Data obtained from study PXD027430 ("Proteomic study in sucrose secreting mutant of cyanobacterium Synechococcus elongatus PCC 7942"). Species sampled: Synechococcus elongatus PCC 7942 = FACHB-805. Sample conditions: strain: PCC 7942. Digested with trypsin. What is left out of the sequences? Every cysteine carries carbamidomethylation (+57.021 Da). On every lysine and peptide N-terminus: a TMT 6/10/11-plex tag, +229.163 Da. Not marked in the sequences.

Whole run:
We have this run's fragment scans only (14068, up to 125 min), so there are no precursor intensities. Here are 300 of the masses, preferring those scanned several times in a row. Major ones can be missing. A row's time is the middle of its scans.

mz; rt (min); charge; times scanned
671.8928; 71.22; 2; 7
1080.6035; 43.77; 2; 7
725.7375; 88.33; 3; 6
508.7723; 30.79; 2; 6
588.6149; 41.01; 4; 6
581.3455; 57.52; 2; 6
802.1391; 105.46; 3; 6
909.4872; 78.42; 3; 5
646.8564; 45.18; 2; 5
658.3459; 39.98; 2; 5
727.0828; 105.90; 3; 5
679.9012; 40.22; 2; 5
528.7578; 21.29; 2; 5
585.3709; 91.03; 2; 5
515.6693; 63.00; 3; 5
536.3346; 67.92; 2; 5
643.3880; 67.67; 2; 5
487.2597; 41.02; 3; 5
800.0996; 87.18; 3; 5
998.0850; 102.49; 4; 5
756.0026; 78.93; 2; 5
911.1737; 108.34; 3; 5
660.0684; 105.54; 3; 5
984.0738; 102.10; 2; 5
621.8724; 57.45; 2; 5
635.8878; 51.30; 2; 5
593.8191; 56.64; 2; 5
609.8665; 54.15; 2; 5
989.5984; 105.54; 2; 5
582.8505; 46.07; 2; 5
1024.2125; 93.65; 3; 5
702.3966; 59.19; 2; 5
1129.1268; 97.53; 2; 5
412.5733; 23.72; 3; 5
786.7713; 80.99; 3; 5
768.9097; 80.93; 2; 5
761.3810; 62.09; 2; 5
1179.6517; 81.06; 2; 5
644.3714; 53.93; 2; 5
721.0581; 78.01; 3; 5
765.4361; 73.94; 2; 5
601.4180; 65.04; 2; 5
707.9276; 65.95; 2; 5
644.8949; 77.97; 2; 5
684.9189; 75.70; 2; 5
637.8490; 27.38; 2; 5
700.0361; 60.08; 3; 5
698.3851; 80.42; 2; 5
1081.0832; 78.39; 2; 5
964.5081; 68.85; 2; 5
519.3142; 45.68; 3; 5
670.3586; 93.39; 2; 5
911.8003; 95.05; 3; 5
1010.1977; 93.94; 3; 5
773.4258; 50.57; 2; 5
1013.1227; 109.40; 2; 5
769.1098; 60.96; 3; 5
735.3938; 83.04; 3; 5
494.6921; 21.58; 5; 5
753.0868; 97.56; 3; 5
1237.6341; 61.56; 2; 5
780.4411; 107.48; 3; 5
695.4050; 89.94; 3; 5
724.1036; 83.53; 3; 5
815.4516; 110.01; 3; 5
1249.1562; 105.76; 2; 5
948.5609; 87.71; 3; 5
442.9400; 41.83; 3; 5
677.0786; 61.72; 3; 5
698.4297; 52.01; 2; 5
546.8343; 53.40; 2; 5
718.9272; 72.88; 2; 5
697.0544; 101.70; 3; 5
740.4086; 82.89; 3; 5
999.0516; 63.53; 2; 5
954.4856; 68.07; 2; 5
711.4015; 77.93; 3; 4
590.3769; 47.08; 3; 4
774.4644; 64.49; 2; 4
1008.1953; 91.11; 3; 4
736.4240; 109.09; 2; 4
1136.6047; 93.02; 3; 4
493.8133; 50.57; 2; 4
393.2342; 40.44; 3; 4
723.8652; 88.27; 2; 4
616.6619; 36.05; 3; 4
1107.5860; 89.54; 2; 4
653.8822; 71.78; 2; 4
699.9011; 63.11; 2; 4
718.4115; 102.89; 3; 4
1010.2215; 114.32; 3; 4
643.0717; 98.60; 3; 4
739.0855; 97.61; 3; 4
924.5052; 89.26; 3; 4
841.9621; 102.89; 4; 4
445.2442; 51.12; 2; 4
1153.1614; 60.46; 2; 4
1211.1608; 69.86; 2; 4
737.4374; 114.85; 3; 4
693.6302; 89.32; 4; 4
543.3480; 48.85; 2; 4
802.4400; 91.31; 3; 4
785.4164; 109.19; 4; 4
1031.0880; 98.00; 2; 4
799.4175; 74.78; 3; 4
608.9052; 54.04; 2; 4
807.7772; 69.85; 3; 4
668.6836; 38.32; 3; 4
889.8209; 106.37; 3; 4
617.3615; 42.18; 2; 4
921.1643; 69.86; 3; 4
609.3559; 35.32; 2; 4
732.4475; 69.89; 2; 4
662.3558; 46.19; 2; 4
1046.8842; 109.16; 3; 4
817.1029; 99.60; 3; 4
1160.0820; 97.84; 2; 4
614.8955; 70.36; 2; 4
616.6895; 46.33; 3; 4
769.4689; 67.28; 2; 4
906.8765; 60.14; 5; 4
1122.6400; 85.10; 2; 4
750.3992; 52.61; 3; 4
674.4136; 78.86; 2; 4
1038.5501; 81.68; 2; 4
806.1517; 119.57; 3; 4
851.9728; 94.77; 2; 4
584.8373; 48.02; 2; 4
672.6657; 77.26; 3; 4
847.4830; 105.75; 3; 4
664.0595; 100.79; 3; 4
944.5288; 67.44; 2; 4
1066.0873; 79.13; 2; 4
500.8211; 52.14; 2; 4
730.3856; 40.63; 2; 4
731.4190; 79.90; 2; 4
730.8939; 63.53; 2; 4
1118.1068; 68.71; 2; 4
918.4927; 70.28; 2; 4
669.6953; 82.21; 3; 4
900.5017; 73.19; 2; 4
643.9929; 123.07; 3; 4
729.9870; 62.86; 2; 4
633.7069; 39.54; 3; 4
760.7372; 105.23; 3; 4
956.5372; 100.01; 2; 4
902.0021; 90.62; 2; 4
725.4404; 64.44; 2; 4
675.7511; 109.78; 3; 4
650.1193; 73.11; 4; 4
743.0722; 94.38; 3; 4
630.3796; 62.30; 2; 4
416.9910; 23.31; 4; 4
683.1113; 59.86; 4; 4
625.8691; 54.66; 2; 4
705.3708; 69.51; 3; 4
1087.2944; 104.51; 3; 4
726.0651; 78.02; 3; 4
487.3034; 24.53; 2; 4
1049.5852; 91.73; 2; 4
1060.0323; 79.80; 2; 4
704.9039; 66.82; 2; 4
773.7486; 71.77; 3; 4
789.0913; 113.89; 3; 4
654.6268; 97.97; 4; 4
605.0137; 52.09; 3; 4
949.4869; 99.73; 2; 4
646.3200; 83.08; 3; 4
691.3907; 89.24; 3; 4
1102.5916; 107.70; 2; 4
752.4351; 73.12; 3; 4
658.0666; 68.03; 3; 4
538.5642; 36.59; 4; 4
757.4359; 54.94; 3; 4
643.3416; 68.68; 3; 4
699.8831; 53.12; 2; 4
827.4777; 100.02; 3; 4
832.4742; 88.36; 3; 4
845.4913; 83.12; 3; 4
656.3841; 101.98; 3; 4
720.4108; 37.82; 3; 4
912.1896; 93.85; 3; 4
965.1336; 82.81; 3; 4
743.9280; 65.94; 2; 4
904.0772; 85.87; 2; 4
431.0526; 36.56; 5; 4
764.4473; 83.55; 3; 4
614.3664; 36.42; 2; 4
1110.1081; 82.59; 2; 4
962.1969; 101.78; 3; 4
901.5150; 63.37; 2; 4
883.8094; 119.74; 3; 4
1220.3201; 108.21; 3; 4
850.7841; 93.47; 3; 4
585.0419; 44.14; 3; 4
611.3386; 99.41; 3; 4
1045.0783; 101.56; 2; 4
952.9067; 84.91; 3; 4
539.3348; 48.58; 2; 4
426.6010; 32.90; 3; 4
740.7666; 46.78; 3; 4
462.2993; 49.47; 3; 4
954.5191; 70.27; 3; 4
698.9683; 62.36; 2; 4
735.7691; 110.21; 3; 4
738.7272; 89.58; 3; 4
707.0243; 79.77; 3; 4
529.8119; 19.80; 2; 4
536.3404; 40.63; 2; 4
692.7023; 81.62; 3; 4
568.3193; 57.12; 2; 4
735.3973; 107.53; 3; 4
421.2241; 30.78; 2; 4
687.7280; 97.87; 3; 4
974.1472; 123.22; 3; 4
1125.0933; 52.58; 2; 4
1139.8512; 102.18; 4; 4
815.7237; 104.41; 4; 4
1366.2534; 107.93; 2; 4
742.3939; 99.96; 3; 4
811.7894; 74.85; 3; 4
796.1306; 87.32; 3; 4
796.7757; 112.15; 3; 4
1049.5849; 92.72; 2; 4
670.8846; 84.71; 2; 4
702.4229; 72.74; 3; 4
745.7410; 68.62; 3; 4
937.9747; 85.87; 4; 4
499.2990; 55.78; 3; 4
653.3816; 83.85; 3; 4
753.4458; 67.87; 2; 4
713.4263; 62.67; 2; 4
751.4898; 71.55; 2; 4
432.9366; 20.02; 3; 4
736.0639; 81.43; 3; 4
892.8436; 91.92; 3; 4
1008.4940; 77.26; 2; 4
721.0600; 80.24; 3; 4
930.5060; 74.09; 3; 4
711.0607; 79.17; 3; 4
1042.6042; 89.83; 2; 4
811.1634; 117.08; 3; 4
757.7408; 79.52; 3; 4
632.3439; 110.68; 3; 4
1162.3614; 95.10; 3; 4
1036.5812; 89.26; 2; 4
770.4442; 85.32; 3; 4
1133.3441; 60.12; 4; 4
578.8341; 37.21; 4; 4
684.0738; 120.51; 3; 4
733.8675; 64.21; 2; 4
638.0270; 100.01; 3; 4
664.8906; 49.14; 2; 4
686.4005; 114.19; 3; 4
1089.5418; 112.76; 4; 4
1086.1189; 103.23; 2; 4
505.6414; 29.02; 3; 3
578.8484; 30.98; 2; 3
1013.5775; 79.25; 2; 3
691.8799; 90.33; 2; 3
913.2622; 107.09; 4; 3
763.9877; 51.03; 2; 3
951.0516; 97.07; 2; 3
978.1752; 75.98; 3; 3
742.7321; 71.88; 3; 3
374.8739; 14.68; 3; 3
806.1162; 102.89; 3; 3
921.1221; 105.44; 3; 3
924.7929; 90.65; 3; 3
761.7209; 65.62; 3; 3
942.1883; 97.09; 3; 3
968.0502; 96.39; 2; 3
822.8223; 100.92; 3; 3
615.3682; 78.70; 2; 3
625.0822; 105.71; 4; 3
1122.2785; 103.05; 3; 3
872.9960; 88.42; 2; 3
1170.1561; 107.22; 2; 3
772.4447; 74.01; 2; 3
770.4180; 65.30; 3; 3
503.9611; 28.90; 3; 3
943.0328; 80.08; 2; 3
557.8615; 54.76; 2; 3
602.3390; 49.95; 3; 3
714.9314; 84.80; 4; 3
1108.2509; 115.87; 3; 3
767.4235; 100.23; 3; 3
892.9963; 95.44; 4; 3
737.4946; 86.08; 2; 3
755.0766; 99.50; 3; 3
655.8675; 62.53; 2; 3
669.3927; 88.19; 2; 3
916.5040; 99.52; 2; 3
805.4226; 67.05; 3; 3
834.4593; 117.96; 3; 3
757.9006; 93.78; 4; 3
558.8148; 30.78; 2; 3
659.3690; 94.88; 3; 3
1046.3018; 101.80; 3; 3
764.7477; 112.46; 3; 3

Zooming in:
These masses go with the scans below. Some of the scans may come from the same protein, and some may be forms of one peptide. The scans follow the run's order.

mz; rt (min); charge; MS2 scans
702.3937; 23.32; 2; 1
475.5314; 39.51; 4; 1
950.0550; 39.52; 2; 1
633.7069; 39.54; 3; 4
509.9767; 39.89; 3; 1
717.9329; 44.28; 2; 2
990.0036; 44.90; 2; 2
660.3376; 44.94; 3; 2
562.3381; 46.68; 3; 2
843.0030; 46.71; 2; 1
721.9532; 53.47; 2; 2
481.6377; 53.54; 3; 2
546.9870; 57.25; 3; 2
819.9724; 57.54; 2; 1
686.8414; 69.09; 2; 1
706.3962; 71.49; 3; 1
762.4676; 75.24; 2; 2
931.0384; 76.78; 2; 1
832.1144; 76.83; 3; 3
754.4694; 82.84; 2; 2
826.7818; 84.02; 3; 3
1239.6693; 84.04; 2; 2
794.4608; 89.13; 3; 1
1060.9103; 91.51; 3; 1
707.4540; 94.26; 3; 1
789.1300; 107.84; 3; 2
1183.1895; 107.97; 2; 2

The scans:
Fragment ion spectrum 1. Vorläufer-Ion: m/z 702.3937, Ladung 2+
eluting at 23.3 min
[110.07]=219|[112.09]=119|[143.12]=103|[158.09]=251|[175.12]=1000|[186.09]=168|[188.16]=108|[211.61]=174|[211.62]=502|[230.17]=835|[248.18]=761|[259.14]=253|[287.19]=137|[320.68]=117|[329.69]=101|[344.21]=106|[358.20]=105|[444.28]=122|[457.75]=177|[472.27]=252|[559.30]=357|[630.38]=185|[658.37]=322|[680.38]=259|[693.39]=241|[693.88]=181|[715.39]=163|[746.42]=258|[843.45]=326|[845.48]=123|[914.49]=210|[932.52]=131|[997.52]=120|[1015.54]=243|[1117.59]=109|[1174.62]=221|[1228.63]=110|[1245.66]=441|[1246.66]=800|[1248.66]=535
Sequence: GGQSVGQATLTR, near certain, 99%
Assignments:
| m/z | ion |
|---|---|
| 112.09 | Imm-R-NH3 |
| 158.09 | y1-NH3 |
| 175.12 | y1 |
| 186.09 | int(GQ) |
| 230.17 | cleaved tag |
| 259.14 | y2-NH3 |
| 287.19 | b1 |
| 344.21 | b2 |
| 444.28 | a3 |
| 472.27 | b3 |
| 559.30 | b4 |
| 630.38 | a5 |
| 658.37 | b5 |
| 693.39 | parent-H2O++ |
| 693.88 | parent-NH3++ |
| 715.39 | b6 |
| 746.42 | y7 |
| 843.45 | b7 |
| 845.48 | y8 |
| 914.49 | b8 |
| 932.52 | y9 |
| 997.52 | b9-H2O |
| 1015.54 | b9 |
| 1117.59 | y11 |

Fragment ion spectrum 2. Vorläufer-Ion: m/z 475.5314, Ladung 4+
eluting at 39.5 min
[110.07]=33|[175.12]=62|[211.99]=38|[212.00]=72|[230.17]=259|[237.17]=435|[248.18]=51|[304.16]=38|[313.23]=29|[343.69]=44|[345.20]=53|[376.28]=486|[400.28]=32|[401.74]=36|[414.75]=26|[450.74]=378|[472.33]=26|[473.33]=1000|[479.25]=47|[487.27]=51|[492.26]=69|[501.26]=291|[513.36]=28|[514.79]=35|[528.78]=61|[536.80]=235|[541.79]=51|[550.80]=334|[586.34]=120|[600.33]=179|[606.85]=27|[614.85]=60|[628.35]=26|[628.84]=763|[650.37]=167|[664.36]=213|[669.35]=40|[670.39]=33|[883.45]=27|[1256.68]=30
Sequence: DGQRVDTVVGAVPK, near certain, 99%
Assignments:
| m/z | ion |
|---|---|
| 230.17 | cleaved tag |
| 237.17 | y2++ |
| 343.69 | b4++ |
| 345.20 | b1 |
| 376.28 | y1 |
| 450.74 | b6++ |
| 473.33 | y2 |
| 492.26 | b7-H2O++ |
| 501.26 | b7++ |
| 541.79 | b8-H2O++ |
| 550.80 | b8++ |
| 600.33 | b9++ |
| 628.84 | b10++ |
| 664.36 | b11++ |
| 669.35 | b4-NH3 |
| 883.45 | b6-NH3 |
| 1256.68 | b10 |

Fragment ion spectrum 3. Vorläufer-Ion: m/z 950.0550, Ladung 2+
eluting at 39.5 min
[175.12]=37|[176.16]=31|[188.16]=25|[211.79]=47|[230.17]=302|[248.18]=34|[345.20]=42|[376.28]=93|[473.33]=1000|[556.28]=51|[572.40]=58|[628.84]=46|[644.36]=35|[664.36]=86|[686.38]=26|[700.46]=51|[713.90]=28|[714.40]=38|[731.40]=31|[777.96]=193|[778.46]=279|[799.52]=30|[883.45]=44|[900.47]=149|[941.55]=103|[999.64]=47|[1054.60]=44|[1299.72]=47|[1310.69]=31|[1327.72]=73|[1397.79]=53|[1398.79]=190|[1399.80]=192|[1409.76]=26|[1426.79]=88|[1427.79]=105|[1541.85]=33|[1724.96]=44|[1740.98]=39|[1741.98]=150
Same neutral mass as scan 2, in a different charge state and at about the same time. The peaks in common include that scan's b1, b10++, b11++, y1 and y2.
Sequence: DGQRVDTVVGAVPK, near certain, 99%
Assignments:
| m/z | ion |
|---|---|
| 230.17 | cleaved tag |
| 345.20 | b1 |
| 376.28 | y1 |
| 473.33 | y2 |
| 572.40 | y3 |
| 628.84 | b10++ |
| 664.36 | b11++ |
| 686.38 | b4 |
| 700.46 | y5 |
| 713.90 | b12++ |
| 714.40 | b12++ 13C |
| 777.96 | y13++ |
| 778.46 | y13++ 13C |
| 799.52 | y6 |
| 883.45 | b6-NH3 |
| 900.47 | b6 |
| 941.55 | parent-NH3++ |
| 999.64 | y8 |
| 1299.72 | a11 |
| 1310.69 | b11-NH3 |
| 1327.72 | b11 |
| 1398.79 | a12 |
| 1399.80 | a12 13C |
| 1409.76 | b12-NH3 |
| 1426.79 | b12 |
| 1427.79 | b12 13C |

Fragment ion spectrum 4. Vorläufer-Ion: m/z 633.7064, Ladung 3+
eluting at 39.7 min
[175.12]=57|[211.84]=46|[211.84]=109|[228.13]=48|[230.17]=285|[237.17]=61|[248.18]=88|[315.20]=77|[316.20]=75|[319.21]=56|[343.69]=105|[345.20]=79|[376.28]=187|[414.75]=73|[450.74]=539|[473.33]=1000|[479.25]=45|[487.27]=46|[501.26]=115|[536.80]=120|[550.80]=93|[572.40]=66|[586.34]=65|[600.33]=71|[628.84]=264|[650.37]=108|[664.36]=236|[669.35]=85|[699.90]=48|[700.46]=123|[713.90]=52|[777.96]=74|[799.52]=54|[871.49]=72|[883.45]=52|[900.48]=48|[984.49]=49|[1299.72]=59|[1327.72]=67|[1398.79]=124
Same neutral mass as scan 2, in a different charge state and at about the same time. Recurring here: scan 2's b7++, b8++, b9++, b10++, b11++, y1, y2 and y2++.
Sequence: DGQRVDTVVGAVPK, near certain, 99%
Assignments:
| m/z | ion |
|---|---|
| 228.13 | int(VGA) |
| 230.17 | cleaved tag |
| 237.17 | y2++ |
| 343.69 | b4++ |
| 345.20 | b1 |
| 376.28 | y1 |
| 450.74 | b6++ |
| 473.33 | y2 |
| 501.26 | b7++ |
| 550.80 | b8++ |
| 572.40 | y3 |
| 600.33 | b9++ |
| 628.84 | b10++ |
| 664.36 | b11++ |
| 669.35 | b4-NH3 |
| 700.46 | y5 |
| 713.90 | b12++ |
| 777.96 | y13++ |
| 799.52 | y6 |
| 883.45 | b6-NH3 |
| 900.48 | b6 |
| 984.49 | b7-NH3 |
| 1299.72 | a11 |
| 1327.72 | b11 |

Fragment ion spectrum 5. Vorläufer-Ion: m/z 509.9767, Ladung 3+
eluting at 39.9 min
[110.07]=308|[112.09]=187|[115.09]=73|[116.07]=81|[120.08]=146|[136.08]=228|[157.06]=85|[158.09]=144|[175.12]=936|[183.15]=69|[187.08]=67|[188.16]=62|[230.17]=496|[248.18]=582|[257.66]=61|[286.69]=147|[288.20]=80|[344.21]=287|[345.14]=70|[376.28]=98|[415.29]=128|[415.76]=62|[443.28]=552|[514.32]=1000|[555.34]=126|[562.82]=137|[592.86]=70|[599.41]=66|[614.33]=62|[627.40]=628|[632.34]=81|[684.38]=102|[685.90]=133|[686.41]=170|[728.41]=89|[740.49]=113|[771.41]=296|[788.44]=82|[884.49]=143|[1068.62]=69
Sequence: NVALLSEQIRR, near certain, 99%
Assignments:
| m/z | ion |
|---|---|
| 112.09 | Imm-R-NH3 |
| 158.09 | y1-NH3 |
| 175.12 | y1 |
| 230.17 | cleaved tag |
| 286.69 | y4++ |
| 344.21 | b1 |
| 345.14 | int(SEQ) |
| 415.29 | a2 |
| 443.28 | b2 |
| 514.32 | b3 |
| 555.34 | y4-NH3 |
| 592.86 | y10++ |
| 599.41 | a4 |
| 627.40 | b4 |
| 684.38 | y5-NH3 |
| 740.49 | b5 |
| 771.41 | y6-NH3 |
| 788.44 | y6 |
| 884.49 | y7-NH3 |
| 1068.62 | y9-NH3 |

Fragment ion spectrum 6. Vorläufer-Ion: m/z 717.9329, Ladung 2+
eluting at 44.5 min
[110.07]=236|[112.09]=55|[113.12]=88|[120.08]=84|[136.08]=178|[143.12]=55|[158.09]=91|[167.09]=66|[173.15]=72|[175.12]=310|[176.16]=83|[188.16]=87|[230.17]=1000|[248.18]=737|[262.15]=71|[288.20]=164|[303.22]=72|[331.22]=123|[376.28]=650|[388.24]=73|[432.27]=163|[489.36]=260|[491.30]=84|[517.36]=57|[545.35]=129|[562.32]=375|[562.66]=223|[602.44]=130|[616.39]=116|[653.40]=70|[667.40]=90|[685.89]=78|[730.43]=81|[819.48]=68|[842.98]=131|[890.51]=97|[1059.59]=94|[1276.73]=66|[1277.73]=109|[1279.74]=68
Sequence: TTLANTLDK, near certain, 99%
Assignments:
| m/z | ion |
|---|---|
| 230.17 | cleaved tag |
| 303.22 | a1 |
| 331.22 | b1 |
| 376.28 | y1 |
| 432.27 | b2 |
| 491.30 | y2 |
| 517.36 | a3 |
| 545.35 | b3 |
| 616.39 | b4 |
| 730.43 | b5 |
| 819.48 | y5 |
| 890.51 | y6 |
| 1059.59 | b8 |

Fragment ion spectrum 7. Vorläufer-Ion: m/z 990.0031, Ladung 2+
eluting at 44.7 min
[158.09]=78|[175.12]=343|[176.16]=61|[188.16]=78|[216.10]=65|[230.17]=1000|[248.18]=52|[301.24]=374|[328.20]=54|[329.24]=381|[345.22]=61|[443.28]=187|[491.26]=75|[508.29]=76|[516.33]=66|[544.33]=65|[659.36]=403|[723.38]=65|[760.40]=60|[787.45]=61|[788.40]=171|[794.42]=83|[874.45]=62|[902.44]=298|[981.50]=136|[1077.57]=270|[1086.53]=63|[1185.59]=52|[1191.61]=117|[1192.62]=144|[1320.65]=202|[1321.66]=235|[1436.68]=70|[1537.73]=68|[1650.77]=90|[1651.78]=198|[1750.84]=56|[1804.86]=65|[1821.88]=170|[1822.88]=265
Sequence: VNTDENPSVASQYGIR, near certain, 99%
Assignments:
| m/z | ion |
|---|---|
| 158.09 | y1-NH3 |
| 175.12 | y1 |
| 216.10 | int(NT) |
| 230.17 | cleaved tag |
| 301.24 | a1 |
| 328.20 | y3-NH3 |
| 329.24 | b1 |
| 345.22 | y3 |
| 443.28 | b2 |
| 491.26 | y4-NH3 |
| 508.29 | y4 |
| 516.33 | a3 |
| 544.33 | b3 |
| 659.36 | b4 |
| 723.38 | y6 |
| 760.40 | a5 |
| 788.40 | b5 |
| 794.42 | y7 |
| 874.45 | a6 |
| 902.44 | b6 |
| 1077.57 | y10 |
| 1086.53 | b8 |
| 1185.59 | b9 |
| 1191.61 | y11 |
| 1192.62 | y11 13C |
| 1320.65 | y12 |
| 1321.66 | y12 13C |
| 1650.77 | y15 |

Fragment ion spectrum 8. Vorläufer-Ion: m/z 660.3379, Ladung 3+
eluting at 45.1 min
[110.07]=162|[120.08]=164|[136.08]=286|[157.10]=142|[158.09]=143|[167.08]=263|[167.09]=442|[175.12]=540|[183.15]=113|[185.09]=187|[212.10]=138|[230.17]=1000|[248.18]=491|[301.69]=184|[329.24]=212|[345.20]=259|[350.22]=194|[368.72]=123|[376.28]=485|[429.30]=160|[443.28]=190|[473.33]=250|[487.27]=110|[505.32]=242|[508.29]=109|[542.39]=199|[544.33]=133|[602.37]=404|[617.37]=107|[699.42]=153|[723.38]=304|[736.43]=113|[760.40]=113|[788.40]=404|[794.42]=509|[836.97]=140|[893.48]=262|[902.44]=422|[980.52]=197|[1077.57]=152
Same neutral mass as scan 7, at another charge and at about the same time. The peaks in common include scan 7's b3, b5, b6, y1, y4, y6, y7 and y10.
Sequence: VNTDENPSVASQYGIR, near certain, 99%
Assignments:
| m/z | ion |
|---|---|
| 136.08 | Imm-Y |
| 158.09 | y1-NH3 |
| 175.12 | y1 |
| 230.17 | cleaved tag |
| 329.24 | b1 |
| 443.28 | b2 |
| 508.29 | y4 |
| 544.33 | b3 |
| 723.38 | y6 |
| 760.40 | a5 |
| 788.40 | b5 |
| 794.42 | y7 |
| 893.48 | y8 |
| 902.44 | b6 |
| 980.52 | y9 |
| 1077.57 | y10 |

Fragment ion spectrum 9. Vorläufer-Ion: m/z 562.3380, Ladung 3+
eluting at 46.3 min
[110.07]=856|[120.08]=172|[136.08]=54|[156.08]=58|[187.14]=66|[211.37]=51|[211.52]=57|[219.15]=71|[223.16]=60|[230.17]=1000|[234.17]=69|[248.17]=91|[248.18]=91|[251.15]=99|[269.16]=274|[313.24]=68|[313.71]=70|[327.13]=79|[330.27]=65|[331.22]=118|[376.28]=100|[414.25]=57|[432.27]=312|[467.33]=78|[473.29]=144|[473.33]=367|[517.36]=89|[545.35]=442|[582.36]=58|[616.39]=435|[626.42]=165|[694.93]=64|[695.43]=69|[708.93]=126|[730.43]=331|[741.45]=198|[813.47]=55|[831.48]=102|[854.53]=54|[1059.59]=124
Against scan 6, this peptide measures about 250.14 Da heavier. Recurring here: that scan's b1, b2, b3, b4, b5 and b8. Moved by the same mass: that scan's y1 to 626.42 (y3 here), y2 to 741.45 (y4 here).
Sequence: TTLANTLDKHL, near certain, 99%
Assignments:
| m/z | ion |
|---|---|
| 110.07 | Imm-H |
| 230.17 | cleaved tag |
| 251.15 | y2-H2O |
| 269.16 | y2 |
| 313.71 | y3++ |
| 331.22 | b1 |
| 414.25 | b2-H2O |
| 432.27 | b2 |
| 473.29 | int(DK) |
| 517.36 | a3 |
| 545.35 | b3 |
| 616.39 | b4 |
| 626.42 | y3 |
| 708.93 | b9++ |
| 730.43 | b5 |
| 741.45 | y4 |
| 813.47 | b6-H2O |
| 831.48 | b6 |
| 854.53 | y5 |
| 1059.59 | b8 |

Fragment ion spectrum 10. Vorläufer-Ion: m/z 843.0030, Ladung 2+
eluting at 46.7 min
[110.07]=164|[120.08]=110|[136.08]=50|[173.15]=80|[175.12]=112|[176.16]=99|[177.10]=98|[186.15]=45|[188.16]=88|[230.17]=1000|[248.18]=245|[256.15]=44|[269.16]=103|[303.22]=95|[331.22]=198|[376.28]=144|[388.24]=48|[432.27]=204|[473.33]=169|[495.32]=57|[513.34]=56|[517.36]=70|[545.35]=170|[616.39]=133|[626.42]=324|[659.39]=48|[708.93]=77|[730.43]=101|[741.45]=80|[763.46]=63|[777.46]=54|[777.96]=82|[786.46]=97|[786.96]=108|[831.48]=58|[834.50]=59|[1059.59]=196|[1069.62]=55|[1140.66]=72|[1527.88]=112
Same neutral mass as scan 9, in a different charge state and at about the same time. Recurring here: scan 9's b4, b5, b6, b8, b9++, y2, y3 and y4.
Sequence: TTLANTLDKHL, near certain, 99%
Assignments:
| m/z | ion |
|---|---|
| 110.07 | Imm-H |
| 230.17 | cleaved tag |
| 269.16 | y2 |
| 303.22 | a1 |
| 331.22 | b1 |
| 432.27 | b2 |
| 495.32 | int(KH) |
| 517.36 | a3 |
| 545.35 | b3 |
| 616.39 | b4 |
| 626.42 | y3 |
| 708.93 | b9++ |
| 730.43 | b5 |
| 741.45 | y4 |
| 777.46 | b10++ |
| 777.96 | b10++ 13C |
| 831.48 | b6 |
| 1059.59 | b8 |
| 1069.62 | y7 |
| 1140.66 | y8 |

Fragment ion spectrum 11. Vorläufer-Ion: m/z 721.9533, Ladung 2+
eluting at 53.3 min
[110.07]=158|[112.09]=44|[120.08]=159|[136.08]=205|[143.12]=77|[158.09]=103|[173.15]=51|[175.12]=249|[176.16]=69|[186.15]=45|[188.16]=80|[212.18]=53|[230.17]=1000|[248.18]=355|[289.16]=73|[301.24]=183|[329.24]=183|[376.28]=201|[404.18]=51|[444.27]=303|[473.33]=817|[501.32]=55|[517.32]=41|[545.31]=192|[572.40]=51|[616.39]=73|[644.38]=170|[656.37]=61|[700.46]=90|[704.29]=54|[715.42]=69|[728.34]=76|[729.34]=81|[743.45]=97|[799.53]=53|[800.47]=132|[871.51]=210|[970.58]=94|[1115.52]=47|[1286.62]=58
Compared with scan 3, this peptide measures about 456.20 Da lighter. Shared peaks include scan 3's y1, y2, y3, y5 and y6. Shifted by that mass: that scan's b6 to 444.27 (b2 here), b11 to 871.51 (b7 here), b12 to 970.58 (b8 here).
Sequence: VDTVVGAVPK, near certain, 99%
Assignments:
| m/z | ion |
|---|---|
| 230.17 | cleaved tag |
| 301.24 | a1 |
| 329.24 | b1 |
| 376.28 | y1 |
| 444.27 | b2 |
| 473.33 | y2 |
| 517.32 | a3 |
| 545.31 | b3 |
| 572.40 | y3 |
| 616.39 | a4 |
| 644.38 | b4 |
| 700.46 | y5 |
| 743.45 | b5 |
| 799.53 | y6 |
| 800.47 | b6 |
| 871.51 | b7 |
| 970.58 | b8 |

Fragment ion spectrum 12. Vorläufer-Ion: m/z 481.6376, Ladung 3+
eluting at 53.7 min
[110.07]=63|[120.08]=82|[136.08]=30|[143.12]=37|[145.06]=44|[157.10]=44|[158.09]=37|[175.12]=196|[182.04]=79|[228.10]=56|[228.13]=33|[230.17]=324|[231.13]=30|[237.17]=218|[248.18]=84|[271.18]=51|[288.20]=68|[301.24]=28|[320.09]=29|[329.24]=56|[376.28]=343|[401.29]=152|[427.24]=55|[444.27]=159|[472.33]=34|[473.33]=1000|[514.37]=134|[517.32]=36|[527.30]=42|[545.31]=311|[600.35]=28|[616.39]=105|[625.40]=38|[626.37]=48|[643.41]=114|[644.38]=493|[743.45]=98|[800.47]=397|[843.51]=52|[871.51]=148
Same neutral mass as scan 11, at another charge and at about the same time. Shared peaks include that scan's b2, b3, b4, b5, b6, b7, y1 and y2.
Sequence: VDTVVGAVPK, near certain, 99%
Assignments:
| m/z | ion |
|---|---|
| 157.10 | int(VG) |
| 228.13 | int(VGA) |
| 230.17 | cleaved tag |
| 237.17 | y2++ |
| 301.24 | a1 |
| 329.24 | b1 |
| 376.28 | y1 |
| 444.27 | b2 |
| 473.33 | y2 |
| 517.32 | a3 |
| 527.30 | b3-H2O |
| 545.31 | b3 |
| 616.39 | a4 |
| 626.37 | b4-H2O |
| 644.38 | b4 |
| 743.45 | b5 |
| 800.47 | b6 |
| 843.51 | a7 |
| 871.51 | b7 |

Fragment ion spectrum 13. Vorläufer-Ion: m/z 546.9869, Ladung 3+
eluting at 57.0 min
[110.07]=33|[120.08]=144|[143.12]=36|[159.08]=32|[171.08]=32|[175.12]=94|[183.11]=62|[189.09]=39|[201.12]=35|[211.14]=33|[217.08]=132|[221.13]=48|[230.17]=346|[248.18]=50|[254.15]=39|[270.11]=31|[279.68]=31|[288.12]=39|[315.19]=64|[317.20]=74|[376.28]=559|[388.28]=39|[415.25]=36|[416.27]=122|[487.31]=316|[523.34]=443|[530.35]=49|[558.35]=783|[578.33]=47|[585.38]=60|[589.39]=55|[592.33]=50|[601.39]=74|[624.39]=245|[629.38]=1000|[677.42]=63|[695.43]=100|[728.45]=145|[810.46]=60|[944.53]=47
Sequence: SVAAAVTDATFK, near certain, 99%
Assignments:
| m/z | ion |
|---|---|
| 120.08 | Imm-F |
| 183.11 | int(VT-H2O) |
| 189.09 | int(TD-CO) |
| 201.12 | int(VT) |
| 217.08 | int(TD) |
| 230.17 | cleaved tag |
| 270.11 | int(TDA-H2O) |
| 288.12 | int(TDA) |
| 317.20 | b1 |
| 376.28 | y1 |
| 388.28 | a2 |
| 416.27 | b2 |
| 487.31 | b3 |
| 523.34 | y2 |
| 530.35 | a4 |
| 558.35 | b4 |
| 601.39 | a5 |
| 624.39 | y3 |
| 629.38 | b5 |
| 677.42 | y4-H2O |
| 695.43 | y4 |
| 728.45 | b6 |
| 810.46 | y5 |
| 944.53 | b8 |

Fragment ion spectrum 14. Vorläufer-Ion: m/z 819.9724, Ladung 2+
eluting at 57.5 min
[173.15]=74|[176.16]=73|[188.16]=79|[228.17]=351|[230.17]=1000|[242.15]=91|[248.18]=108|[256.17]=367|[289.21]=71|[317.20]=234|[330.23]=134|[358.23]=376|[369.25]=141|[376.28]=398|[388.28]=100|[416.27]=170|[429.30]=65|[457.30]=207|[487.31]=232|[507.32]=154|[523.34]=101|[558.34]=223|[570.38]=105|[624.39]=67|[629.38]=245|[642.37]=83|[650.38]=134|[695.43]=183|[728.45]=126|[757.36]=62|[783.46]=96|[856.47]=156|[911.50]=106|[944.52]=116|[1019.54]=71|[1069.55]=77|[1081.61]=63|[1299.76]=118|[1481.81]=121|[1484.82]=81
The same neutral mass as scan 13, in a different charge state. The peaks in common include scan 13's b4, b5, b6, b8, y1, y2, y3 and y4.
Sequence: SVAAAVTDATFK, very likely, 90%
Assignments:
| m/z | ion |
|---|---|
| 230.17 | cleaved tag |
| 242.15 | int(VAA) |
| 289.21 | a1 |
| 317.20 | b1 |
| 376.28 | y1 |
| 388.28 | a2 |
| 416.27 | b2 |
| 487.31 | b3 |
| 523.34 | y2 |
| 558.34 | b4 |
| 624.39 | y3 |
| 629.38 | b5 |
| 695.43 | y4 |
| 728.45 | b6 |
| 911.50 | y6 |
| 944.52 | b8 |
| 1081.61 | y8 |

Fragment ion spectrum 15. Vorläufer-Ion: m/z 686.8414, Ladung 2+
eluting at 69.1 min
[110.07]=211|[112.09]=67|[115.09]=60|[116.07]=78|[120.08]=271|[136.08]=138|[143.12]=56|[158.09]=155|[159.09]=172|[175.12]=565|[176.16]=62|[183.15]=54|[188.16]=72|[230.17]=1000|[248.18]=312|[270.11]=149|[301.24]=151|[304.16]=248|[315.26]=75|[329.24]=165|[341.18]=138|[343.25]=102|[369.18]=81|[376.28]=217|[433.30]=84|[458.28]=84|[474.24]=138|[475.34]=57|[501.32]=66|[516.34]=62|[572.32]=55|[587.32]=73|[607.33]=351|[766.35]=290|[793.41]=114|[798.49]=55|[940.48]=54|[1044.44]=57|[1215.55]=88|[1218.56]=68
Sequence: VYDWFEER, near certain, 99%
Assignments:
| m/z | ion |
|---|---|
| 112.09 | Imm-R-NH3 |
| 120.08 | Imm-F |
| 136.08 | Imm-Y |
| 158.09 | y1-NH3 |
| 159.09 | Imm-W |
| 175.12 | y1 |
| 230.17 | cleaved tag |
| 301.24 | a1 |
| 304.16 | y2 |
| 329.24 | b1 |
| 607.33 | b3 |
| 766.35 | y5 |
| 793.41 | b4 |
| 940.48 | b5 |
| 1044.44 | y7 |

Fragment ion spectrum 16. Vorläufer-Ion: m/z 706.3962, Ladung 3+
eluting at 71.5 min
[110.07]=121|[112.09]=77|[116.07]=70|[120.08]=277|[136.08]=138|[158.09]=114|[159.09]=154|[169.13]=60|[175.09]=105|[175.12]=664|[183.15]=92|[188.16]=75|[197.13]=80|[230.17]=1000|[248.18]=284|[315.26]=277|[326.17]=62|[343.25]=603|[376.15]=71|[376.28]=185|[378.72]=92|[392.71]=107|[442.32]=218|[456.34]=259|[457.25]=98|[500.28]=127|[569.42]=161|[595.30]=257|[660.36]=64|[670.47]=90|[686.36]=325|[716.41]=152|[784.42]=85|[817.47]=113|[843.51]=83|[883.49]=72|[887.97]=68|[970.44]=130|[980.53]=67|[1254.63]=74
Sequence: ILLTASGGAFRDWPVER, very likely, 90%
Assignments:
| m/z | ion |
|---|---|
| 112.09 | Imm-R-NH3 |
| 120.08 | Imm-F |
| 158.09 | y1-NH3 |
| 159.09 | Imm-W |
| 169.13 | int(PV-CO) |
| 175.12 | y1 |
| 197.13 | int(PV) |
| 230.17 | cleaved tag |
| 315.26 | a1 |
| 326.17 | int(PVE) |
| 343.25 | b1 |
| 456.34 | b2 |
| 500.28 | y4 |
| 569.42 | b3 |
| 670.47 | b4 |
| 686.36 | y5 |
| 716.41 | b12++ |
| 887.97 | y16++ |

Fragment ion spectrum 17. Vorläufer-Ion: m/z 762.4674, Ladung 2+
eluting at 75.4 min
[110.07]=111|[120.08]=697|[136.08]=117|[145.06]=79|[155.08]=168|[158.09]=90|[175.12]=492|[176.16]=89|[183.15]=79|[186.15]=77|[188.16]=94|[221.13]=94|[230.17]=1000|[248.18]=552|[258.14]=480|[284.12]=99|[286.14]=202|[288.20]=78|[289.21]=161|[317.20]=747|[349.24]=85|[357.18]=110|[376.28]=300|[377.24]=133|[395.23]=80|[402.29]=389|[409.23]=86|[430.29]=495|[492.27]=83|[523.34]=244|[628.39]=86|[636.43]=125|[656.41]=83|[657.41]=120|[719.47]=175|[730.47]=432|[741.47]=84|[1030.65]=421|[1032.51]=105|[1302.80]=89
Sequence: SIPTLM(ox)IFK, near certain, 99%
Assignments:
| m/z | ion |
|---|---|
| 120.08 | Imm-F |
| 230.17 | cleaved tag |
| 289.21 | a1 |
| 317.20 | b1 |
| 376.28 | y1 |
| 402.29 | a2 |
| 430.29 | b2 |
| 523.34 | y2 |
| 628.39 | b4 |
| 636.43 | y3 |
| 719.47 | y4-CH4SO |
| 730.47 | parent-CH4SO++ |
| 741.47 | b5 |
| 1030.65 | y7-CH4SO |

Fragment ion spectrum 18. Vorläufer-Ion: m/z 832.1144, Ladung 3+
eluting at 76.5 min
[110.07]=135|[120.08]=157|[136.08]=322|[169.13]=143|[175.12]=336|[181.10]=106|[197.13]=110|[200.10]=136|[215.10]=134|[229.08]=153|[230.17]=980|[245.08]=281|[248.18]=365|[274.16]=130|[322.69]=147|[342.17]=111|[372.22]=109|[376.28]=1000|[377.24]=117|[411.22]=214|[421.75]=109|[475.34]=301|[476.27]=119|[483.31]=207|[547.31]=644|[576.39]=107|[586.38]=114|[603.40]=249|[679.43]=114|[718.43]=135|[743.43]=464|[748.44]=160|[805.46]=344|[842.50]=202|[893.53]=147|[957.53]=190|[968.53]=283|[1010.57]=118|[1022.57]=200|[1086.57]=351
Sequence: M(ox)VAPVVDEIAQQYSDQVK, near certain, 99%
Assignments:
| m/z | ion |
|---|---|
| 136.08 | Imm-Y |
| 169.13 | int(PV-CO) |
| 197.13 | int(PV) |
| 200.10 | int(AQ) |
| 215.10 | int(VD) |
| 230.17 | cleaved tag |
| 245.08 | int(DE) |
| 376.28 | y1 |
| 411.22 | int(PVVD) |
| 475.34 | y2 |
| 476.27 | b2 |
| 483.31 | b3-CH4SO |
| 547.31 | b3 |
| 586.38 | y3-NH3 |
| 603.40 | y3 |
| 679.43 | b5-CH4SO |
| 718.43 | y4 |
| 743.43 | b5 |
| 805.46 | y5 |
| 842.50 | b6 |
| 893.53 | b7-CH4SO |
| 957.53 | b7 |
| 968.53 | y6 |
| 1022.57 | b8-CH4SO |
| 1086.57 | b8 |

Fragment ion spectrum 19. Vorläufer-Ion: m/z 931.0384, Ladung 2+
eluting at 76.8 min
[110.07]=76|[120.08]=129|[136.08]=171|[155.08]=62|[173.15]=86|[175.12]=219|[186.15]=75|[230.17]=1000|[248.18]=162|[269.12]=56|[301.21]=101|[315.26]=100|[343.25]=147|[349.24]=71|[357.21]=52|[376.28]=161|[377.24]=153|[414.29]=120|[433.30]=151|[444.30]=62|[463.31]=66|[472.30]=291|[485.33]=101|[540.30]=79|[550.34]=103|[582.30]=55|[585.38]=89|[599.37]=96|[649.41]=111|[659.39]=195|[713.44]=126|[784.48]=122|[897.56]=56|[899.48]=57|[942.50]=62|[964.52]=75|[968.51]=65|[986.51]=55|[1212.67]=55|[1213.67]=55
Sequence: LEIQAIAEDVSSK, near certain, 99%
Assignments:
| m/z | ion |
|---|---|
| 230.17 | cleaved tag |
| 315.26 | a1 |
| 343.25 | b1 |
| 376.28 | y1 |
| 444.30 | a2 |
| 463.31 | y2 |
| 472.30 | b2 |
| 550.34 | y3 |
| 585.38 | b3 |
| 649.41 | y4 |
| 713.44 | b4 |
| 784.48 | b5 |
| 897.56 | b6 |
| 964.52 | y7 |
| 1212.67 | b9 |
| 1213.67 | b9 13C |

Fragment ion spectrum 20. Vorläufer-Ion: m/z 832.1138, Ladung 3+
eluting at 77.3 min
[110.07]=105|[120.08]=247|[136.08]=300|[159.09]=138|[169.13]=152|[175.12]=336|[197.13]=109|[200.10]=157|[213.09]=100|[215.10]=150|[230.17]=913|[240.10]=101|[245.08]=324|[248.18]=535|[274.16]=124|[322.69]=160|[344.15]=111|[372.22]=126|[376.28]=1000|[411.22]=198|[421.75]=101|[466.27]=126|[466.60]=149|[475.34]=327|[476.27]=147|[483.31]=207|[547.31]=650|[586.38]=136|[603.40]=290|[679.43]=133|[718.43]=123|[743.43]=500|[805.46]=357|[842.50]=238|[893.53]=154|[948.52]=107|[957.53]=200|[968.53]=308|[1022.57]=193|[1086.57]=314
Same precursor as scan 18. Shared peaks include scan 18's b7, b8, y1, y2, y3, y4, y5 and y6.
Sequence: M(ox)VAPVVDEIAQQYSDQVK, near certain, 99%
Assignments:
| m/z | ion |
|---|---|
| 136.08 | Imm-Y |
| 169.13 | int(PV-CO) |
| 197.13 | int(PV) |
| 200.10 | int(AQ) |
| 215.10 | int(VD) |
| 230.17 | cleaved tag |
| 245.08 | int(DE) |
| 344.15 | int(VDE) |
| 376.28 | y1 |
| 411.22 | int(PVVD) |
| 475.34 | y2 |
| 476.27 | b2 |
| 483.31 | b3-CH4SO |
| 547.31 | b3 |
| 586.38 | y3-NH3 |
| 603.40 | y3 |
| 679.43 | b5-CH4SO |
| 718.43 | y4 |
| 743.43 | b5 |
| 805.46 | y5 |
| 842.50 | b6 |
| 893.53 | b7-CH4SO |
| 957.53 | b7 |
| 968.53 | y6 |
| 1022.57 | b8-CH4SO |
| 1086.57 | b8 |

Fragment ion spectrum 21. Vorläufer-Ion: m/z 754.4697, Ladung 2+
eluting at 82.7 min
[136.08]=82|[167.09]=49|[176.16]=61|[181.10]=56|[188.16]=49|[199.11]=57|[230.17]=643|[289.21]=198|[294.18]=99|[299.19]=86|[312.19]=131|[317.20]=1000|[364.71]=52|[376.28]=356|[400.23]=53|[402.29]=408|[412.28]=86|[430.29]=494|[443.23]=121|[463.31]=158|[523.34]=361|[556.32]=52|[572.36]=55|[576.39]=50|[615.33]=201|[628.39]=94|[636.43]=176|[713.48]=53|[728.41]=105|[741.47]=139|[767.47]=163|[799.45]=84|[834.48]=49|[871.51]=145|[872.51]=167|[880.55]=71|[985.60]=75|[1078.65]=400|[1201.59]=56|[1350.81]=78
Compared with scan 17, the neutral mass is about 16.00 Da lighter. Shared peaks include that scan's b1, b2, b4, b5, y1, y2 and y3.
Sequence: SIPTLMIFK, near certain, 99%
Assignments:
| m/z | ion |
|---|---|
| 181.10 | int(PT-H2O) |
| 199.11 | int(PT) |
| 230.17 | cleaved tag |
| 289.21 | a1 |
| 294.18 | int(IPT-H2O) |
| 312.19 | int(IPT) |
| 317.20 | b1 |
| 376.28 | y1 |
| 402.29 | a2 |
| 412.28 | b2-H2O |
| 430.29 | b2 |
| 443.23 | int(PTLM) |
| 523.34 | y2 |
| 556.32 | int(PTLMI) |
| 628.39 | b4 |
| 636.43 | y3 |
| 713.48 | a5 |
| 741.47 | b5 |
| 767.47 | y4 |
| 872.51 | b6 |
| 880.55 | y5 |
| 985.60 | b7 |
| 1078.65 | y7 |
Looks chimeric with: AAGADIAGSEELIEEISK (3+), giving y2 463.31, y3 576.39, b5 615.33, b6 728.41, b7 799.45, y5 834.48, b11 1201.59

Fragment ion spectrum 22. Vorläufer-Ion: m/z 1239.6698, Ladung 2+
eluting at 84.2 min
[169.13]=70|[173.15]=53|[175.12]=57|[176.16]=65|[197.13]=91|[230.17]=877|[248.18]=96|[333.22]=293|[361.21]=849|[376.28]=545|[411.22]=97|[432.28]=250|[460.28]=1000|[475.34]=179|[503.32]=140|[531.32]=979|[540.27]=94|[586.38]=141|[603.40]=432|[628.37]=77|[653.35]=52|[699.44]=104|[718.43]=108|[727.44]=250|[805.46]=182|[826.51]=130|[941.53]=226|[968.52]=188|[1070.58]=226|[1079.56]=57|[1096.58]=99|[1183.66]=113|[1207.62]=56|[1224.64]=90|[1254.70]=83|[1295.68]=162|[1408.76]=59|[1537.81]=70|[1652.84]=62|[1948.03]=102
Compared with scan 20, this peptide measures about 15.99 Da lighter. Shared peaks include that scan's y1, y2, y3, y4, y5 and y6. Shifted by that mass: that scan's b2 to 460.28, b3 to 531.32, b5 to 727.44, b6 to 826.51, b7 to 941.53.
Sequence: MVAPVVDEIAQQYSDQVK, near certain, 99%
Assignments:
| m/z | ion |
|---|---|
| 169.13 | int(PV-CO) |
| 197.13 | int(PV) |
| 230.17 | cleaved tag |
| 333.22 | a1 |
| 361.21 | b1 |
| 376.28 | y1 |
| 411.22 | int(PVVD) |
| 432.28 | a2 |
| 460.28 | b2 |
| 475.34 | y2 |
| 503.32 | a3 |
| 531.32 | b3 |
| 540.27 | int(PVVDE) |
| 586.38 | y3-NH3 |
| 603.40 | y3 |
| 628.37 | b4 |
| 653.35 | int(PVVDEI) |
| 699.44 | a5 |
| 718.43 | y4 |
| 727.44 | b5 |
| 805.46 | y5 |
| 826.51 | b6 |
| 941.53 | b7 |
| 968.52 | y6 |
| 1070.58 | b8 |
| 1079.56 | y7-NH3 |
| 1096.58 | y7 |
| 1183.66 | b9 |
| 1207.62 | y8-NH3 |
| 1224.64 | y8 |
| 1254.70 | b10 |
| 1295.68 | y9 |
| 1408.76 | y10 |
| 1537.81 | y11 |
| 1652.84 | y12 |
| 1948.03 | y15 |

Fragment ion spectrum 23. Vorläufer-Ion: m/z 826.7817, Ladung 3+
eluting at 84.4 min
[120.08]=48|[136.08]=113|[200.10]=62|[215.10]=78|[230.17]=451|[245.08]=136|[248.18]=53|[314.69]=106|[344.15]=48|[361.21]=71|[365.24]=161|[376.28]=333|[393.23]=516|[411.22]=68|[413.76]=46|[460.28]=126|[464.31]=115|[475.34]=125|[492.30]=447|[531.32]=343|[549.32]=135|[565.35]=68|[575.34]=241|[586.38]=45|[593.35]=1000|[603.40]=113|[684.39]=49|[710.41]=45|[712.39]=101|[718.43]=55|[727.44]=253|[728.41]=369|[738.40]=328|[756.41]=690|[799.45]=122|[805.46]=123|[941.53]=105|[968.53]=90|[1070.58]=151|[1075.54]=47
Same neutral mass as scan 22, at another charge and at about the same time. The peaks in common include scan 22's b7, b8, y1, y2, y3, y4, y5 and y6.
Sequence: MVAPVVDEIAQQYSDQVK, near certain, 99%
Assignments:
| m/z | ion |
|---|---|
| 136.08 | Imm-Y |
| 230.17 | cleaved tag |
| 344.15 | int(VDE) |
| 361.21 | b1 |
| 376.28 | y1 |
| 411.22 | int(PVVD) |
| 460.28 | b2 |
| 475.34 | y2 |
| 531.32 | b3 |
| 586.38 | y3-NH3 |
| 603.40 | y3 |
| 718.43 | y4 |
| 727.44 | b5 |
| 805.46 | y5 |
| 941.53 | b7 |
| 968.53 | y6 |
| 1070.58 | b8 |

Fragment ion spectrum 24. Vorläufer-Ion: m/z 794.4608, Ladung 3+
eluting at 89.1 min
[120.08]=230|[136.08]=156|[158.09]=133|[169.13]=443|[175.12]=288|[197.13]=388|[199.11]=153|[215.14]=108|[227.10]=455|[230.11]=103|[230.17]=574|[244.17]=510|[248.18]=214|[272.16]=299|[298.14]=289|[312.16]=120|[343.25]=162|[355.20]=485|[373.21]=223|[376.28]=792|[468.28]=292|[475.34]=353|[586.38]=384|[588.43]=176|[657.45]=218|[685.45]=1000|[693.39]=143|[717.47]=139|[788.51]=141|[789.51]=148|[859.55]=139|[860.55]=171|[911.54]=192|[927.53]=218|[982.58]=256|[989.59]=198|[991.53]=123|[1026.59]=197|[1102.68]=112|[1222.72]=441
Sequence: IVSGVPEAIPVVGSAM(ox)VELLR, very likely, 90%
Assignments:
| m/z | ion |
|---|---|
| 158.09 | y1-NH3 |
| 175.12 | y1 |
| 230.17 | cleaved tag |
| 298.14 | int(PEA) |
| 343.25 | b1 |
| 586.38 | b4 |
| 657.45 | a5 |
| 685.45 | b5 |
| 911.54 | b7 |
| 927.53 | y9-CH4SO |
| 982.58 | b8 |
| 991.53 | y9 |
| 1026.59 | y10-CH4SO |
| 1222.72 | y12-CH4SO |

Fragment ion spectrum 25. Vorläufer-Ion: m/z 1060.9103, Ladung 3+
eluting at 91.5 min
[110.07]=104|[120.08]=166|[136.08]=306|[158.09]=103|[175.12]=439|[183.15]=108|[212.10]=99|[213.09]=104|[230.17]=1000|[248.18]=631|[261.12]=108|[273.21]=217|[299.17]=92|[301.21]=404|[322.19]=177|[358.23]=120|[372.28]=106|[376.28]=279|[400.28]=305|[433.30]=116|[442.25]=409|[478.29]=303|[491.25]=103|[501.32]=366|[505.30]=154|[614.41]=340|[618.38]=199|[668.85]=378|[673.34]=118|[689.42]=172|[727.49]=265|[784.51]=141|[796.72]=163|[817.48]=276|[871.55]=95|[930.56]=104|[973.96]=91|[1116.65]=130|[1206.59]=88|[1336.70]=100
Sequence: AVTLLGSTGSIGTQTLDILEQYPDRFR, near certain, 99%
Assignments:
| m/z | ion |
|---|---|
| 120.08 | Imm-F |
| 136.08 | Imm-Y |
| 158.09 | y1-NH3 |
| 175.12 | y1 |
| 213.09 | int(PD) |
| 230.17 | cleaved tag |
| 261.12 | int(YP) |
| 273.21 | a1 |
| 301.21 | b1 |
| 322.19 | y2 |
| 372.28 | a2 |
| 400.28 | b2 |
| 478.29 | y3 |
| 491.25 | y7++ |
| 501.32 | b3 |
| 614.41 | b4 |
| 668.85 | y10++ |
| 673.34 | y5-NH3 |
| 727.49 | b5 |
| 784.51 | b6 |
| 871.55 | b7 |
| 1116.65 | b10 |
| 1206.59 | y9-NH3 |
| 1336.70 | y10 |

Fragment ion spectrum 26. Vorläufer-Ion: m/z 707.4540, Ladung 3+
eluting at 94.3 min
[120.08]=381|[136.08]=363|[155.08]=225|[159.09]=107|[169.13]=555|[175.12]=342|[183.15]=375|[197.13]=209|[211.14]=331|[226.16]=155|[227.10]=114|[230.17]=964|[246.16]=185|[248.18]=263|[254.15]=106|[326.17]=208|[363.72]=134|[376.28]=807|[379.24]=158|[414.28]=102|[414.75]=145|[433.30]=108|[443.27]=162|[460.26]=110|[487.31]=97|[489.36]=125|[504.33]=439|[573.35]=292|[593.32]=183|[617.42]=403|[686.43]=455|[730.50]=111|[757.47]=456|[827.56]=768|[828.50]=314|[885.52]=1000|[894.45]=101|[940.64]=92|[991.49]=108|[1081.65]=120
Sequence: ETLIAAGPVVLPLLQK, near certain, 99%
Assignments:
| m/z | ion |
|---|---|
| 155.08 | int(GP) |
| 169.13 | int(PV-CO) |
| 183.15 | int(LP-CO) |
| 197.13 | int(PV) |
| 211.14 | int(LP) |
| 230.17 | cleaved tag |
| 254.15 | int(GPV) |
| 376.28 | y1 |
| 414.28 | y5++ |
| 460.26 | b2 |
| 487.31 | y2-NH3 |
| 504.33 | y2 |
| 573.35 | b3 |
| 617.42 | y3 |
| 686.43 | b4 |
| 730.50 | y4 |
| 757.47 | b5 |
| 827.56 | y5 |
| 828.50 | b6 |
| 885.52 | b7 |
| 940.64 | y6 |
| 1081.65 | b9 |

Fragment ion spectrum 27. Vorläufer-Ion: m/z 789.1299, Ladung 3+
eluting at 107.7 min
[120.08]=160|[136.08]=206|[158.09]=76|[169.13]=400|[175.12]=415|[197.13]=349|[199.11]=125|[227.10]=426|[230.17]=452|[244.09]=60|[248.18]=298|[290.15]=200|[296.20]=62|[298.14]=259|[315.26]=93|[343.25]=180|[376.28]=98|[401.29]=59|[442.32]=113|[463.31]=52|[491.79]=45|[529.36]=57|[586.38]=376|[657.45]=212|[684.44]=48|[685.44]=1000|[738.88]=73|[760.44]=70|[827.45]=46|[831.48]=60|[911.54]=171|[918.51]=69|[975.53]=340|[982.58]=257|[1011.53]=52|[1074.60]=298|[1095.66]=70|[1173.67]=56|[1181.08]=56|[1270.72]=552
Relative to scan 24, this peptide measures about 15.99 Da lighter. Shared peaks include that scan's b1, b4, b5, b7, b8 and y1. Shifted by that mass: that scan's y9 to 975.53.
Sequence: IVSGVPEAIPVVGSAMVELLR, near certain, 99%
Assignments:
| m/z | ion |
|---|---|
| 158.09 | y1-NH3 |
| 169.13 | int(VP-CO) |
| 175.12 | y1 |
| 197.13 | int(VP) |
| 199.11 | int(PE-CO) |
| 227.10 | int(PE) |
| 230.17 | cleaved tag |
| 296.20 | int(PVV) |
| 298.14 | int(PEA) |
| 315.26 | a1 |
| 343.25 | b1 |
| 401.29 | y3 |
| 442.32 | b2 |
| 529.36 | b3 |
| 586.38 | b4 |
| 657.45 | a5 |
| 685.44 | b5 |
| 760.44 | y6 |
| 831.48 | y7 |
| 911.54 | b7 |
| 918.51 | y8 |
| 975.53 | y9 |
| 982.58 | b8 |
| 1074.60 | y10 |
| 1095.66 | b9 |
| 1173.67 | y11 |
| 1270.72 | y12 |

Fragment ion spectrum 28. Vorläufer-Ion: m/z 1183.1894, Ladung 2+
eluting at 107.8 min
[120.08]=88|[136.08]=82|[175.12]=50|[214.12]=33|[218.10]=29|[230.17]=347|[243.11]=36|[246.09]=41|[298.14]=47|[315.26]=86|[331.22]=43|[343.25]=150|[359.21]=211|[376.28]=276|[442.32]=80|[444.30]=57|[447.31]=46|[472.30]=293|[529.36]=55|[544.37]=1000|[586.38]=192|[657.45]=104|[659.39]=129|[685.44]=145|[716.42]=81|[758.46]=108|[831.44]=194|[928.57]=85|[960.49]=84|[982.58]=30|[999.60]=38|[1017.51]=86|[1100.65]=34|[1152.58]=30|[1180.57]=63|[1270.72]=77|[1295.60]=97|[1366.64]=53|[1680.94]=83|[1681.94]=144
The same neutral mass as scan 27, in a different charge state and at about the same time. The peaks in common include that scan's b1, b2, b3, b4, b5, b8, y1 and y12.
Sequence: IVSGVPEAIPVVGSAMVELLR, very likely, 90%
Assignments:
| m/z | ion |
|---|---|
| 175.12 | y1 |
| 230.17 | cleaved tag |
| 315.26 | a1 |
| 343.25 | b1 |
| 442.32 | b2 |
| 529.36 | b3 |
| 586.38 | b4 |
| 657.45 | a5 |
| 685.44 | b5 |
| 982.58 | b8 |
| 1270.72 | y12 |
| 1680.94 | y16 |
| 1681.94 | y16 13C |
Looks chimeric with: ELPFDEGYDASNNQFVNMFTAGIVDPAK (3+), giving y1 376.28, y2 447.31, b2 472.30, y3 544.37, y4 659.39, b4 716.42, y5 758.46, b5 831.44, y7 928.57, b6 960.49, y8 999.60, b7 1017.51, y9 1100.65, b8 1180.57, b9 1295.60, b10 1366.64

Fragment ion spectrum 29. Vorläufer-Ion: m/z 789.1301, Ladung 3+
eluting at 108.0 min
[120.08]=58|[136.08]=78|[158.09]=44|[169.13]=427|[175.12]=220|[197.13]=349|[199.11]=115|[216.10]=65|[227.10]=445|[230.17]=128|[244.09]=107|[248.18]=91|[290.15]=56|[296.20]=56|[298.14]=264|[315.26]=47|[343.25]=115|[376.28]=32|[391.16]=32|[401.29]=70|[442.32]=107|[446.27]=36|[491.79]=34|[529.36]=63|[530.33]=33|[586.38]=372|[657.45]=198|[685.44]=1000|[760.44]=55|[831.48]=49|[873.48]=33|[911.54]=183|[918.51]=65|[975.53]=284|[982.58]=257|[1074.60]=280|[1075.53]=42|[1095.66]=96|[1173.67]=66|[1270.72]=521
The same precursor as scan 27 and at about the same time. Shared peaks include that scan's y3, y6, y7, y8, y9, y10, y11 and y12.
Sequence: IVSGVPEAIPVVGSAMVELLR, near certain, 99%
Assignments:
| m/z | ion |
|---|---|
| 158.09 | y1-NH3 |
| 169.13 | int(VP-CO) |
| 175.12 | y1 |
| 197.13 | int(VP) |
| 199.11 | int(PE-CO) |
| 216.10 | int(GSA) |
| 227.10 | int(PE) |
| 230.17 | cleaved tag |
| 296.20 | int(PVV) |
| 298.14 | int(PEA) |
| 315.26 | a1 |
| 343.25 | b1 |
| 401.29 | y3 |
| 442.32 | b2 |
| 529.36 | b3 |
| 530.33 | y4 |
| 586.38 | b4 |
| 657.45 | a5 |
| 685.44 | b5 |
| 760.44 | y6 |
| 831.48 | y7 |
| 911.54 | b7 |
| 918.51 | y8 |
| 975.53 | y9 |
| 982.58 | b8 |
| 1074.60 | y10 |
| 1095.66 | b9 |
| 1173.67 | y11 |
| 1270.72 | y12 |

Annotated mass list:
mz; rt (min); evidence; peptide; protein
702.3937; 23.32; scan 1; GGQSVGQATLTR; petB
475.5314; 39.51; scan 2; DGQRVDTVVGAVPK; trxA
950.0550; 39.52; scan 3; DGQRVDTVVGAVPK; trxA
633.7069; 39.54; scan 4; DGQRVDTVVGAVPK; trxA
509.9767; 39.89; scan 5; NVALLSEQIRR; dxr
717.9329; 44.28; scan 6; TTLANTLDK; trxA
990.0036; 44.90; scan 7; VNTDENPSVASQYGIR; trxA
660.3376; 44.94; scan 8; VNTDENPSVASQYGIR; trxA
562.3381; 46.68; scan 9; TTLANTLDKHL; trxA
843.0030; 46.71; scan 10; TTLANTLDKHL; trxA
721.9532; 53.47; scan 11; VDTVVGAVPK; trxA
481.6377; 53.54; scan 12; VDTVVGAVPK; trxA
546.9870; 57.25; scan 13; SVAAAVTDATFK; trxA
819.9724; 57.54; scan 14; SVAAAVTDATFK; trxA
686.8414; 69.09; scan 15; VYDWFEER; petB
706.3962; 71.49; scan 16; ILLTASGGAFRDWPVER; dxr
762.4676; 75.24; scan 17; SIPTLM(ox)IFK; trxA
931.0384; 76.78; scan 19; LEIQAIAEDVSSK; petB
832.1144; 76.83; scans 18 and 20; M(ox)VAPVVDEIAQQYSDQVK; trxA
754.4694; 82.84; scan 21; SIPTLMIFK; trxA
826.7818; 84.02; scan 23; MVAPVVDEIAQQYSDQVK; trxA
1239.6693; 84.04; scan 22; MVAPVVDEIAQQYSDQVK; trxA
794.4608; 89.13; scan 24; IVSGVPEAIPVVGSAM(ox)VELLR; petB
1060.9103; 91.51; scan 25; AVTLLGSTGSIGTQTLDILEQYPDRFR; dxr
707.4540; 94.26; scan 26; ETLIAAGPVVLPLLQK; dxr
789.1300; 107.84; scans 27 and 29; IVSGVPEAIPVVGSAMVELLR; petB
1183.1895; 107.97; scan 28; IVSGVPEAIPVVGSAMVELLR; petB

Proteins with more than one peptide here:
- Scans 1, 15, 19, 24, 27, 28 and 29: 4 peptides of Cytochrome b6 (petB, Q54711). These scans cover residues 4-24 and 150-182 of its 215 residues.
- Scans 2, 3, 4, 6, 7, 8, 9, 10, 11, 12, 13, 14, 17, 18, 20, 21, 22 and 23: 8 peptides of Thioredoxin 1 (trxA, P12243). These scans cover residues 2-13, 37-54 and 58-107 of its 107 residues.
- Scans 5, 16, 25 and 26: 4 peptides of 1-deoxy-D-xylulose 5-phosphate reductoisomerase (dxr, Q31N26). These scans cover residues 3-29, 38-48, 126-141 and 181-197 of its 402 residues.